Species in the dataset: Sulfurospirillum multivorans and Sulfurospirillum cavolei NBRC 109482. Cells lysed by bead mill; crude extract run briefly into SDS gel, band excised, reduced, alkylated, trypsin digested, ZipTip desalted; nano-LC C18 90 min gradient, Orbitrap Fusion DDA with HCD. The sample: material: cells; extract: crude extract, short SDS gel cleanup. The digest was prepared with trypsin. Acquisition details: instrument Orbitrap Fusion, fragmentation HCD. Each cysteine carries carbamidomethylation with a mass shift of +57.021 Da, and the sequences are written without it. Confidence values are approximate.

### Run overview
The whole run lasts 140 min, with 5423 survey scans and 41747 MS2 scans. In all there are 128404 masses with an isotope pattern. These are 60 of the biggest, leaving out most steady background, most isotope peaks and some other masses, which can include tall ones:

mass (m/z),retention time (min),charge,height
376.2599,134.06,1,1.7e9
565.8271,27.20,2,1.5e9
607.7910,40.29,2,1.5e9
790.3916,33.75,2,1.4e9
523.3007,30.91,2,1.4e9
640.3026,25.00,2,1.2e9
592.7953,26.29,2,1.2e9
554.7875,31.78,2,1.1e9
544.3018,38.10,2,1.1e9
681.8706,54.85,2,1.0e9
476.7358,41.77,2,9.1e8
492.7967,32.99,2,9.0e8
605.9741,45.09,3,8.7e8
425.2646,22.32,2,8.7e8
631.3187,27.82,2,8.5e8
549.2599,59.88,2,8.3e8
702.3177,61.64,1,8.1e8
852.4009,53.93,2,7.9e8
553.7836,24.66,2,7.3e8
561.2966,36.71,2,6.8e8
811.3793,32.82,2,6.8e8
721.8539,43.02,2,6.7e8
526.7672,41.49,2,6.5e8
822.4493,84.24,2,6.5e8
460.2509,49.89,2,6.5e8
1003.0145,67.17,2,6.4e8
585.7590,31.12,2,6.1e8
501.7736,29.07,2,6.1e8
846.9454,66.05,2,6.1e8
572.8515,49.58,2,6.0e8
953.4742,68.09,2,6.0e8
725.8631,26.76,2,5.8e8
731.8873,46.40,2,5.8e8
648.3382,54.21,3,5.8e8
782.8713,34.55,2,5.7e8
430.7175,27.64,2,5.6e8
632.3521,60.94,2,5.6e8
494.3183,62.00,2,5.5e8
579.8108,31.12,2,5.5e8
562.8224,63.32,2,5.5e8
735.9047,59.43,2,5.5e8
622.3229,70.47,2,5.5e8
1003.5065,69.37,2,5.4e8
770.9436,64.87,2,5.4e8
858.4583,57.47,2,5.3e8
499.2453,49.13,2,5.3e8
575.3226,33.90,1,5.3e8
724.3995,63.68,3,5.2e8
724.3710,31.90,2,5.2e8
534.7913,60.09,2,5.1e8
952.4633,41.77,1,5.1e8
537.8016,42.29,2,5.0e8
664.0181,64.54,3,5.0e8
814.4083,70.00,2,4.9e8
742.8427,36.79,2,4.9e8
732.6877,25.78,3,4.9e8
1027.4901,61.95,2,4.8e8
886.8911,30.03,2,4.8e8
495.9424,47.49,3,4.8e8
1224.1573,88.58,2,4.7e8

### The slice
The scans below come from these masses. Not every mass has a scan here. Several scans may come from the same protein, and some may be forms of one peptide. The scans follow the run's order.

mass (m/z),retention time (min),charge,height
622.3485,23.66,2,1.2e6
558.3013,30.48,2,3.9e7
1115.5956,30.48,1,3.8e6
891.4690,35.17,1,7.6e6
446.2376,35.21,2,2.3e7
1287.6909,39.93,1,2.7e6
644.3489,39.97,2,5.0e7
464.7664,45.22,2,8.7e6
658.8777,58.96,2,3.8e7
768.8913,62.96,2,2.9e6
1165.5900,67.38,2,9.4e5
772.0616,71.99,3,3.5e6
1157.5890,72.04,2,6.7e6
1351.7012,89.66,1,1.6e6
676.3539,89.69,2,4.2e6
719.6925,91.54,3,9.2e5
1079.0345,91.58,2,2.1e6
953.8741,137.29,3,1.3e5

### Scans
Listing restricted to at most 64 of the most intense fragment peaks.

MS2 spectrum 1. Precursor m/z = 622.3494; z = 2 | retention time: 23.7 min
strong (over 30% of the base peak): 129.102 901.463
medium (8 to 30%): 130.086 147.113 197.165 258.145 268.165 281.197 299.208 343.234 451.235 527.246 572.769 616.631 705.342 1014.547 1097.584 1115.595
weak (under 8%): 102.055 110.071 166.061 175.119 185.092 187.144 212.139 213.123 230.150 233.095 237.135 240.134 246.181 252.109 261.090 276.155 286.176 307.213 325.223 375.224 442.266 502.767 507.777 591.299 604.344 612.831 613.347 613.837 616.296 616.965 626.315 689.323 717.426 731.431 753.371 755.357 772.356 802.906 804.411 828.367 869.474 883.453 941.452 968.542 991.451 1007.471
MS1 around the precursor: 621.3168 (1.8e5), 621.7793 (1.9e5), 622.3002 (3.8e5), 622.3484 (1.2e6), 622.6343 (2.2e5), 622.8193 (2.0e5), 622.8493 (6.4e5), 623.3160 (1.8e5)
Top candidate: KTLPVNTDVEK
Confidence: 0.99
Other contenders: none in contention
Protein: Alkyl hydroperoxide reductase C (SMUL_3225, A0AA86APB6)
Fragment ions: y8 at 901.463, y1-H2O at 129.102, y9 at 1014.547, y1 at 147.113, y10 at 1115.595, y1-NH3 at 130.086, b3 at 343.234, y8^2+ at 451.235, internal PVNTD at 527.246, y6 at 705.342, b10 at 1097.584, y2-H2O at 258.145, b2 at 230.150, precursor-NH3^2+ at 613.837, b8 at 869.474, y3 at 375.224, y2 at 276.155, y9^2+ at 507.777, precursor-H2O^2+ at 613.347, b2-H2O at 212.139, b3-H2O at 325.223, y7 at 804.411, internal PVNTDV at 626.315, y8-H2O at 883.453, b9 at 968.542, y5 at 591.299, immonium E at 102.055, b2-NH3 at 213.123

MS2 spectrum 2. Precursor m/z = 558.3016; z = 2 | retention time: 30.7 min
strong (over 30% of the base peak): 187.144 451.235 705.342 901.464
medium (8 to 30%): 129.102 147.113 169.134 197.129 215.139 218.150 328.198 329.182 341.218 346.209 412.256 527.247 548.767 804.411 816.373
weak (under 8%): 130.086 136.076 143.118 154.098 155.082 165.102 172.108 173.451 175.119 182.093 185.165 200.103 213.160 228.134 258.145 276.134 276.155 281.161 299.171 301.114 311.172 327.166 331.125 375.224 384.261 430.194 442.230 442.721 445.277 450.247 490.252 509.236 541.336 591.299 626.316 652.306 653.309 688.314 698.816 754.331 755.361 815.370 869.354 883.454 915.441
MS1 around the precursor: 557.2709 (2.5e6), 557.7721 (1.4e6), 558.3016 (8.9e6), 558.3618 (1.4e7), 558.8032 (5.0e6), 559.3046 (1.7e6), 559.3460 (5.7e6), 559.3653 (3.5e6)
Relative to scan 1, this peptide measures about 128.10 Da lighter. The peaks in common include scan 1's y1, y2, y3, y5, y6, y7, y8 and y8^2+. Moved by the same mass: that scan's b3 to 215.139 (b2 here).
Top candidate: TLPVNTDVEK
Confidence: 0.99
Other contenders: none in contention
Protein: Alkyl hydroperoxide reductase C (SMUL_3225, A0AA86APB6)
Fragment ions: y8^2+ at 451.235, a2 at 187.144, y8 at 901.464, y6 at 705.342, y7 at 804.411, b2 at 215.139, b2-H2O at 197.129, internal PVNTD at 527.247, y1 at 147.113, y1-H2O at 129.102, y5 at 591.299, y3 at 375.224, internal PVNTDV at 626.316, internal PVN at 311.172, y2 at 276.155, y1-NH3 at 130.086, y2-H2O at 258.145, y4 at 490.252, y8-NH3^2+ at 442.721, internal VNTD at 430.194, y8-H2O^2+ at 442.230, y6-NH3 at 688.314, y8-H2O at 883.454, internal NTD at 331.125

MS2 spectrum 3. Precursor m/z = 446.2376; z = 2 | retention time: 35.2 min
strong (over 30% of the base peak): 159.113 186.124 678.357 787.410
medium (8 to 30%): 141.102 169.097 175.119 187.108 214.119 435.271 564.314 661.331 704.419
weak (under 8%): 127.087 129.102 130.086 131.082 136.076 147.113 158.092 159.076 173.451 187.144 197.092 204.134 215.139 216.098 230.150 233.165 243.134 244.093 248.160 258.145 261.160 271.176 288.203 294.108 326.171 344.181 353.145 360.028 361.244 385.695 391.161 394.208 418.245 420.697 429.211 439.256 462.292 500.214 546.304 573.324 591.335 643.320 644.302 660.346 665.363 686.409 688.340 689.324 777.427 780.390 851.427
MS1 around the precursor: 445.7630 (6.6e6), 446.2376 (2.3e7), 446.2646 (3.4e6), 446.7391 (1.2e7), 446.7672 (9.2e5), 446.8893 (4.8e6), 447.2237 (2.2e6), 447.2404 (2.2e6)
Top candidate: NVNEFLR
Confidence: 0.99
Other contenders: none in contention
Protein: Alkyl hydroperoxide reductase C (SMUL_3225, A0AA86APB6)
Fragment ions: y5 at 678.357, a2 at 186.124, y1 at 175.119, y3 at 435.271, y4 at 564.314, y5-NH3 at 661.331, b2 at 214.119, y2 at 288.203, internal NEF at 391.161, internal NE at 244.093, y2-NH3 at 271.176, y6 at 777.427, y3-NH3 at 418.245, y4-H2O at 546.304, b2-NH3 at 197.092, y1-NH3 at 158.092, y5-H2O at 660.346, internal FL-CO at 233.165, internal FL at 261.160, internal NE-CO at 216.098
Probable co-eluting peptide: SVLETITK/2 at m/z 445.76, with y1 at 147.113, b2 at 187.108, y2 at 248.160, y3 at 361.244, y4 at 462.292, y5 at 591.335, y6 at 704.419

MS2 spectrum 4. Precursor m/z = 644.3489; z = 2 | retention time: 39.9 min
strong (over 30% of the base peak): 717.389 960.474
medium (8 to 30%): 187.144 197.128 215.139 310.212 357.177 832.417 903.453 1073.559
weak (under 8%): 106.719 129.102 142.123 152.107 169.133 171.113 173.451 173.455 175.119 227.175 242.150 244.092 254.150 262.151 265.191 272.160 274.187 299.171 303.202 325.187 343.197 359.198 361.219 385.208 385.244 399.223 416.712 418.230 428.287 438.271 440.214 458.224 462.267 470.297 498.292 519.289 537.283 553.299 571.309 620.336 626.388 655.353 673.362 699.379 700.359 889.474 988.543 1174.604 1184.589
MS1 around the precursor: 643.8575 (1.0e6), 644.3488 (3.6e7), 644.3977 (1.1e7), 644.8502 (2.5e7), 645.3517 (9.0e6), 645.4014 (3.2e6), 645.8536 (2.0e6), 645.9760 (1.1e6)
Top candidate: LTIGADPTGTVSR
Confidence: 0.99
Other contenders: none in contention
Protein: Alkyl hydroperoxide reductase C (SMUL_3225, A0AA86APB6)
Fragment ions: y7 at 717.389, y10 at 960.474, y8 at 832.417, b2 at 215.139, y11 at 1073.559, a2 at 187.144, internal IGAD at 357.177, y9 at 903.453, b2-H2O at 197.128, b3-H2O at 310.212, y7^2+ at 359.198, y11^2+ at 537.283, internal IG at 171.113, y5 at 519.289, internal IGA at 242.150, internal TIGA at 343.197, y6 at 620.336, internal TIG at 272.160, y7-H2O at 699.379, y2 at 262.151, y12 at 1174.604, y1 at 175.119, b4 at 385.244, y8^2+ at 416.712, internal GAD at 244.092, b5-H2O at 438.271, y3 at 361.219, b6 at 571.309, b6-H2O at 553.299, y4 at 462.267, internal TIG-H2O at 254.150, y7-NH3 at 700.359

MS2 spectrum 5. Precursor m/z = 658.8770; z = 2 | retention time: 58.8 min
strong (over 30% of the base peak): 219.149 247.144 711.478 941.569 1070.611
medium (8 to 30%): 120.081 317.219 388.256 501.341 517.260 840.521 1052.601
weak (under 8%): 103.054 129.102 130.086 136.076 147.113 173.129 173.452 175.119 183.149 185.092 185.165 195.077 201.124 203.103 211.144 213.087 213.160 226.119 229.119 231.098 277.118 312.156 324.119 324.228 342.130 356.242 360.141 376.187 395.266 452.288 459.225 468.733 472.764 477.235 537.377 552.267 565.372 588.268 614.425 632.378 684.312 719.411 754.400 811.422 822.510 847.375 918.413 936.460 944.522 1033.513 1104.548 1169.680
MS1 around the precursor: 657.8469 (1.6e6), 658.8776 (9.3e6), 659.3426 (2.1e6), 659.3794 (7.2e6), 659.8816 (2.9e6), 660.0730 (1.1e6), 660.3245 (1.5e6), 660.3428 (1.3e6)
Top candidate: FVETEPILAGLK
Confidence: 0.70
Other contenders: FVETEPLLAGLK, probability 0.30
I/L variants: identical fragment masses.
Protein: Alkyl hydroperoxide reductase C (SMUL_3225, A0AA86APB6)
Fragment ions for the leading candidate: a2 at 219.149, y7 at 711.478, y10 at 1070.611, b2 at 247.144, y9 at 941.569, y4 at 388.256, y5 at 501.341, immonium F at 120.081, y8 at 840.521, y10-H2O at 1052.601, y3 at 317.219, y7^2+ at 356.242, b3 at 376.187, internal ET-H2O at 213.087, y1-H2O at 129.102, y1 at 147.113, internal VE at 229.119, internal VE-CO at 201.124, internal ETE-H2O at 342.130, internal ET at 231.098, b4-H2O at 459.225, internal PI-CO at 183.149, y8-H2O at 822.510, internal PILAG at 452.288, y11 at 1169.680, internal PILAGL at 565.372, internal PIL at 324.228, internal PI at 211.144, b4 at 477.235, y6 at 614.425, b5-H2O at 588.268, internal PILA at 395.266, y1-NH3 at 130.086, internal ET-CO at 203.103, internal ETE at 360.141

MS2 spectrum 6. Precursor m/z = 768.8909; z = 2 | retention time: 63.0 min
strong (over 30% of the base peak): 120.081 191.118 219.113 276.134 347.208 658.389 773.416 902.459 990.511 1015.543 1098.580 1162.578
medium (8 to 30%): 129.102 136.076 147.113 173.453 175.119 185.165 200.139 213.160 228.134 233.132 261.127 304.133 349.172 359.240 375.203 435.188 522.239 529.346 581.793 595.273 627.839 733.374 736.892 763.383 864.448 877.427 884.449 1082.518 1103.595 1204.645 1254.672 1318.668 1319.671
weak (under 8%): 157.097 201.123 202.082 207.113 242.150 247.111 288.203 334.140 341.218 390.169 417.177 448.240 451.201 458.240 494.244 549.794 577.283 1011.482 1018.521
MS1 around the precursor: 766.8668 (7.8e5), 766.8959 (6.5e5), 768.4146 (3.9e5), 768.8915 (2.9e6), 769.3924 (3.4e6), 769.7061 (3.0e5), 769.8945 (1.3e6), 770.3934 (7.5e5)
Top candidate: AFGVM[Oxidation]IEDEGIALR
Confidence: 0.99
Other contenders: none in contention
Protein: Alkyl hydroperoxide reductase C (SMUL_3225, A0AA86APB6)
Fragment ions: y8 at 902.459, y9 at 1015.543, y10 at 1162.578, b3 at 276.134, y10-CH4SO at 1098.580, y7 at 773.416, a2 at 191.118, b2 at 219.113, immonium F at 120.081, y6 at 658.389, a4 at 347.208, internal GV-CO at 129.102, internal GVM[Oxidation] at 304.133, y3 at 359.240, y5 at 529.346, y12 isotope at 1319.671, y1 at 175.119, y12 at 1318.668, precursor-CH4SO^2+ at 736.892, internal M[Oxidation]I-CO at 233.132, b4 at 375.203, y12-CH4SO at 1254.672, b5 at 522.239, y10^2+ at 581.793, y13^2+ at 733.374, internal M[Oxidation]I at 261.127, y8-H2O at 884.449, y2 at 288.203, a5 at 494.244, y10-CH4SO^2+ at 549.794, b5-CH4SO at 458.240, internal FGVM[Oxidation] at 451.201, internal VM[Oxidation] at 247.111, internal GIA at 242.150, internal M[Oxidation]IE at 390.169, internal GV at 157.097

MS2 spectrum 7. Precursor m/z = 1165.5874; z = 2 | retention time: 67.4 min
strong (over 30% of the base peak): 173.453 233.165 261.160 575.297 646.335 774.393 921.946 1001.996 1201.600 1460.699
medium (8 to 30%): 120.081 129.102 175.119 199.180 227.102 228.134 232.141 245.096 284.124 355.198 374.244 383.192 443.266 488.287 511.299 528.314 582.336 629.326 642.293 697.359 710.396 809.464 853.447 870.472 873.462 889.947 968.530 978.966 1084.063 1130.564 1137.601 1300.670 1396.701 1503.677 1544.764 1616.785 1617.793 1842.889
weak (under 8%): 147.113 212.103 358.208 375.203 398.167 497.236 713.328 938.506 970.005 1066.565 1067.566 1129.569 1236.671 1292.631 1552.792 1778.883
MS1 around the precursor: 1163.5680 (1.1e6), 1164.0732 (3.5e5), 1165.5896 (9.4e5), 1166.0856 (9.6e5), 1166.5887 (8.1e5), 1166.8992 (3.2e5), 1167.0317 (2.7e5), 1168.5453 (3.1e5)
Top candidate: FLINPEGVCVAQEVQAPM[Oxidation]VGR
Confidence: 0.99
Other contenders: none in contention
Protein: Alkyl hydroperoxide reductase C (SMUL_3225, A0AA86APB6)
Fragment ions: y5 at 575.297, b2 at 261.160, y17^2+ at 921.946, y11 at 1201.600, y6 at 646.335, y13 at 1460.699, y7 at 774.393, a2 at 233.165, y8 at 873.462, y2 at 232.141, y10 at 1130.564, y5-CH4SO at 511.299, y11-CH4SO at 1137.601, y17-CH4SO^2+ at 889.947, b4 at 488.287, y13-CH4SO at 1396.701, y12 at 1300.670, internal PEGV at 383.192, internal IN at 228.134, y15 isotope at 1617.793, immonium F at 120.081, y17 at 1842.889, b3 at 374.244, b8 at 870.472, internal PE at 227.102, internal PEG at 284.124, y15 at 1616.785, y1 at 175.119, y6-CH4SO at 582.336, y7-CH4SO at 710.396, internal PEGVCV at 642.293, y8-CH4SO at 809.464, y18^2+ at 978.966, b8-NH3 at 853.447, b6-NH3 at 697.359, internal PM[Oxidation] at 245.096, internal NP at 212.103, y15-CH4SO at 1552.792, y17-CH4SO at 1778.883, internal NPEG at 398.167, y10-CH4SO isotope at 1067.566, b10 at 1129.569, y10-CH4SO at 1066.565, y12-CH4SO at 1236.671, y9-CH4SO at 938.506

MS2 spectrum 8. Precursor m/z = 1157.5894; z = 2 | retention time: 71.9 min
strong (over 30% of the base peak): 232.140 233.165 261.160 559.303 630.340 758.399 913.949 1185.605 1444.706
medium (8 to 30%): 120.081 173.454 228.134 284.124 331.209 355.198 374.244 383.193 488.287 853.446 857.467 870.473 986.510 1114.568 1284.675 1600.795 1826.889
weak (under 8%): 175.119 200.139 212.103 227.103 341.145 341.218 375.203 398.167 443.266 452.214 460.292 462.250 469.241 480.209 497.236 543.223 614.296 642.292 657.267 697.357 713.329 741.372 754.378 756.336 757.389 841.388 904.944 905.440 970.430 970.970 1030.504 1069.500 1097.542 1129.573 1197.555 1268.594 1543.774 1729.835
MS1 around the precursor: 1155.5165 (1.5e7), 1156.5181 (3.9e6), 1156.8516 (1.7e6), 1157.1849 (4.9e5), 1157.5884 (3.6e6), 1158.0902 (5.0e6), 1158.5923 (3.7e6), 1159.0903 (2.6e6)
Against scan 7, the neutral mass is about 16.00 Da lighter. Shared peaks include that scan's b2, b3, b4, b8, b10, y1 and y2. Moved by the same mass: that scan's y5 to 559.303, y6 to 630.340, y7 to 758.399, y8 to 857.467, y10 to 1114.568.
Top candidate: FLINPEGVCVAQEVQAPMVGR
Confidence: 0.99
Other contenders: none in contention
Protein: Alkyl hydroperoxide reductase C (SMUL_3225, A0AA86APB6)
Fragment ions: y5 at 559.303, y17^2+ at 913.949, b2 at 261.160, y11 at 1185.605, y13 at 1444.706, y6 at 630.340, y7 at 758.399, a2 at 233.165, y2 at 232.140, y10 at 1114.568, y8 at 857.467, y9 at 986.510, y17 at 1826.889, y15 at 1600.795, b4 at 488.287, y12 at 1284.675, b3 at 374.244, internal PEGV at 383.193, immonium F at 120.081, internal IN at 228.134, b8 at 870.473, internal PEG at 284.124, b8-NH3 at 853.446, y3 at 331.209, internal PEGVCV at 642.292, internal NP at 212.103, internal PE at 227.103, internal PEGVC at 543.223, y17-NH3^2+ at 905.440, b6-NH3 at 697.357, internal NPE at 341.145, b7-NH3 at 754.378, y14 at 1543.774, y1 at 175.119, internal NPEG at 398.167, internal IN-CO at 200.139, y18^2+ at 970.970, y7-NH3 at 741.372, internal LIN at 341.218, y4 at 462.250, y16 at 1729.835, y10-NH3 at 1097.542, y17-H2O^2+ at 904.944, a4 at 460.292, b10 at 1129.573, b9 at 1030.504

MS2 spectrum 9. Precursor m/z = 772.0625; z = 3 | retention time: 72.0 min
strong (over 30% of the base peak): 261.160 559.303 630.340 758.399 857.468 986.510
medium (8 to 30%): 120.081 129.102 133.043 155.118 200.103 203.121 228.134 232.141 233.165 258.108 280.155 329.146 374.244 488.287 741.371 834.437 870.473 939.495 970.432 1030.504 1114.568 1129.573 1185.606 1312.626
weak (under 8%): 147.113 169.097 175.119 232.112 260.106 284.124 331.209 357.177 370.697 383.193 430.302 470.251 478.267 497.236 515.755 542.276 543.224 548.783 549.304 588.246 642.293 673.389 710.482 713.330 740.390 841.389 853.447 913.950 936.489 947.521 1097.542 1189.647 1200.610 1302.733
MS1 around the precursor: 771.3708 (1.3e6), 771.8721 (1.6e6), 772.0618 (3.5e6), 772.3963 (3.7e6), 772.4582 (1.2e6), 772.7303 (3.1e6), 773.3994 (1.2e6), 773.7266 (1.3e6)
The same neutral mass as scan 8, in a different charge state and at about the same time. Recurring here: that scan's y5, y6, y7, y8, y9, y10, y11 and y17^2+.
Top candidate: FLINPEGVCVAQEVQAPMVGR
Confidence: 0.99
Other contenders: none in contention
Protein: Alkyl hydroperoxide reductase C (SMUL_3225, A0AA86APB6)
Fragment ions: y5 at 559.303, y7 at 758.399, y6 at 630.340, y8 at 857.468, b2 at 261.160, y9 at 986.510, a2 at 233.165, b8 at 870.473, y10 at 1114.568, y2 at 232.141, b9 at 1030.504, b4 at 488.287, internal AQ at 200.103, y7-NH3 at 741.371, internal QE at 258.108, y11 at 1185.606, internal IN at 228.134, b10 at 1129.573, immonium C(cam) at 133.043, y5^2+ at 280.155, internal AQE at 329.146, immonium F at 120.081, b3 at 374.244, y3 at 331.209, internal PEGV at 383.193, b11 at 1200.610, y1 at 175.119, b8-NH3 at 853.447, internal QEV at 357.177, internal PEGVCV at 642.293, internal PEG at 284.124, y10-NH3 at 1097.542, y10-H2O^2+ at 548.783, internal VC at 260.106, internal VC-CO at 232.112, y17^2+ at 913.950, internal PEGVC at 543.224, internal AP at 169.097, y5-NH3 at 542.276
Probable co-eluting peptide: KLIELLGIDAPSFK/2 at m/z 772.46, with y1 at 147.113, y4 at 478.267, y5 at 549.304, b6 at 710.482, y8 at 834.437, y9 at 947.521, y11 at 1189.647, y12 at 1302.733

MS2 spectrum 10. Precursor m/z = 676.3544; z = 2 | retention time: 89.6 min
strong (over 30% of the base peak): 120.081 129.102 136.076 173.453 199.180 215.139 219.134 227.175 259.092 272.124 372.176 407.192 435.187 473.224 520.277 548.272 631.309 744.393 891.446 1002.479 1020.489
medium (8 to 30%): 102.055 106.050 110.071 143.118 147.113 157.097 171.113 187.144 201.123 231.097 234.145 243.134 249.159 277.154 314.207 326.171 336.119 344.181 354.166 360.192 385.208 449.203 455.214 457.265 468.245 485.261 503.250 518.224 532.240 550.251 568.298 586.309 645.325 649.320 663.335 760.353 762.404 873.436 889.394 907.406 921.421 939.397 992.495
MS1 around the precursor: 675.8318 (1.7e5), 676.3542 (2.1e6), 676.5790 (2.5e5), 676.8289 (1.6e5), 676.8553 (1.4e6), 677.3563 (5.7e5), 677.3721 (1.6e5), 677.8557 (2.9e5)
Top candidate: VGDYITIEEILS
Confidence: 0.99
Other contenders: none in contention
Protein: Alkyl hydroperoxide reductase C (SMUL_3225, A0AA86APB6)
Fragment ions: y2 at 219.134, b9 at 1020.489, internal IL-CO at 199.180, internal IEE at 372.176, internal EE at 259.092, internal TIEE at 473.224, b9-H2O at 1002.479, b6-H2O at 631.309, internal IL at 227.175, b3 at 272.124, b5 at 548.272, b7-H2O at 744.393, immonium Y at 136.076, a4 at 407.192, a2 at 129.102, a5 at 520.277, internal IT at 215.139, b4 at 435.187, b8 at 891.446, b6 at 649.320, internal GDY at 336.119, b8-H2O at 873.436, internal GDYI at 449.203, b7 at 762.404, y2-H2O at 201.123, y1 at 106.050, internal IE at 243.134, internal IEEI at 485.261, internal TIE at 344.181, internal IEE-H2O at 354.166, immonium E at 102.055, internal TIE-H2O at 326.171, internal YI-CO at 249.159, b2 at 157.097, internal ITIE at 457.265, internal IT-CO at 187.144, internal EE-CO at 231.097, y3-H2O at 314.207, internal YI at 277.154, a9 at 992.495

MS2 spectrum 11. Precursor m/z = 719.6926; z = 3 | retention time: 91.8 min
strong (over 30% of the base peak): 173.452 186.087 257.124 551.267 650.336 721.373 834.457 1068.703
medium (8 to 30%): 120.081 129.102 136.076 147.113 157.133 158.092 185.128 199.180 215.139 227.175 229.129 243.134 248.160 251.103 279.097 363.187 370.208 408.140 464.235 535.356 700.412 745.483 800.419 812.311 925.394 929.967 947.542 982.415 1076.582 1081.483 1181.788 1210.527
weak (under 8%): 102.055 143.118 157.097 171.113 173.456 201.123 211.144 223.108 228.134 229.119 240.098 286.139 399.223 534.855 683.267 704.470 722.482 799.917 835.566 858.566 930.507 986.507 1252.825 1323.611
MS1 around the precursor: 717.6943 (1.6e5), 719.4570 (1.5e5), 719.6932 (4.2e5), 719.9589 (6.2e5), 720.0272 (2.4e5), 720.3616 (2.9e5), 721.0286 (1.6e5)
Top candidate: YDEFQELGVEILAVSTDTK
Confidence: 0.99
Other contenders: none in contention
Protein: Alkyl hydroperoxide reductase C (SMUL_3225, A0AA86APB6)
Fragment ions: y7 at 721.373, y8 at 834.457, y5 at 551.267, y6 at 650.336, y1-H2O at 129.102, y2 at 248.160, immonium Y at 136.076, b10 at 1210.527, immonium F at 120.081, b8 at 982.415, y9 at 947.542, y4 at 464.235, internal LA at 185.128, y10 at 1076.582, b2 at 279.097, b7 at 925.394, y1 at 147.113, internal LA-CO at 157.133, b9 at 1081.483, b6 at 812.311, internal IL-CO at 199.180, internal EL-CO at 215.139, a2 at 251.103, b3 at 408.140, y3 at 363.187, internal IL at 227.175, internal EL at 243.134, internal GV at 157.097, internal VE at 229.119, immonium E at 102.055, b11 at 1323.611, internal LG-CO at 143.118, internal GVE at 286.139, internal LG at 171.113, internal ELGV at 399.223, internal VE-CO at 201.123, y9-NH3 at 930.507, b5 at 683.267
Probable co-eluting peptide: NAALPLLALTLLSK/2 at m/z 719.46, with b2 at 186.087, b3 at 257.124, b4 at 370.208, y7 at 745.483, y8 at 858.566, y10 at 1068.703, y11 at 1181.788, y12 at 1252.825

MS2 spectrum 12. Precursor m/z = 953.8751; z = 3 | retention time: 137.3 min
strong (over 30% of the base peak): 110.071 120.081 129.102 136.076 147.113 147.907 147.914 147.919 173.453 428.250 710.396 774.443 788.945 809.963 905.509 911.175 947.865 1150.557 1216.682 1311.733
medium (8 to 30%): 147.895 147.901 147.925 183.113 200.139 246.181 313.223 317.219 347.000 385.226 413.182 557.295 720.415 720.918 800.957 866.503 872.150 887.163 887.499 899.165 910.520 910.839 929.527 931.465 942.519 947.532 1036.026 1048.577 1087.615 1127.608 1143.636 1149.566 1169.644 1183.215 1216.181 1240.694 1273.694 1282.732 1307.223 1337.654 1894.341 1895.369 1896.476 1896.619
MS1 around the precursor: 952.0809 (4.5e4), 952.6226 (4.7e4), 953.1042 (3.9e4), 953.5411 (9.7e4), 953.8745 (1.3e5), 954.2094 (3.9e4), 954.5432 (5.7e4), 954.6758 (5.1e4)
Top candidate: none found

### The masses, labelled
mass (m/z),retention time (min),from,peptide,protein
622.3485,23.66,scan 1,KTLPVNTDVEK,Alkyl hydroperoxide reductase C (A0AA86APB6)
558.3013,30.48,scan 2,TLPVNTDVEK,Alkyl hydroperoxide reductase C (A0AA86APB6)
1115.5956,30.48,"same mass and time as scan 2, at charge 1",TLPVNTDVEK,Alkyl hydroperoxide reductase C (A0AA86APB6)
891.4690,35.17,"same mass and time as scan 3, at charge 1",NVNEFLR,Alkyl hydroperoxide reductase C (A0AA86APB6)
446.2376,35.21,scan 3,NVNEFLR,Alkyl hydroperoxide reductase C (A0AA86APB6)
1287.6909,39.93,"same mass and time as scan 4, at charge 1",LTIGADPTGTVSR,Alkyl hydroperoxide reductase C (A0AA86APB6)
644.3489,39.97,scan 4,LTIGADPTGTVSR,Alkyl hydroperoxide reductase C (A0AA86APB6)
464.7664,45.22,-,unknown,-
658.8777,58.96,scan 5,FVETEPILAGLK (I or L uncertain),Alkyl hydroperoxide reductase C (A0AA86APB6)
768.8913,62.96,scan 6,AFGVM[Oxidation]IEDEGIALR,Alkyl hydroperoxide reductase C (A0AA86APB6)
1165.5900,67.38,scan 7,FLINPEGVCVAQEVQAPM[Oxidation]VGR,Alkyl hydroperoxide reductase C (A0AA86APB6)
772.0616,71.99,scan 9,FLINPEGVCVAQEVQAPMVGR,Alkyl hydroperoxide reductase C (A0AA86APB6)
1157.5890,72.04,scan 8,FLINPEGVCVAQEVQAPMVGR,Alkyl hydroperoxide reductase C (A0AA86APB6)
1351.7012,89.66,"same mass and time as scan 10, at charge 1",VGDYITIEEILS,Alkyl hydroperoxide reductase C (A0AA86APB6)
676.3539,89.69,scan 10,VGDYITIEEILS,Alkyl hydroperoxide reductase C (A0AA86APB6)
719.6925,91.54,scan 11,YDEFQELGVEILAVSTDTK,Alkyl hydroperoxide reductase C (A0AA86APB6)
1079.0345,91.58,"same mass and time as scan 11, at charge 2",YDEFQELGVEILAVSTDTK,Alkyl hydroperoxide reductase C (A0AA86APB6)
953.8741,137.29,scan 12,unknown,-

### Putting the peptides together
- Scans 1, 2, 3, 4, 5, 6, 7, 8, 9, 10 and 11: 9 peptides of Alkyl hydroperoxide reductase C (SMUL_3225, A0AA86APB6). These scans cover residues 92-110, 116-154, 157-184, 208-218 and 223-234 of its 234 residues.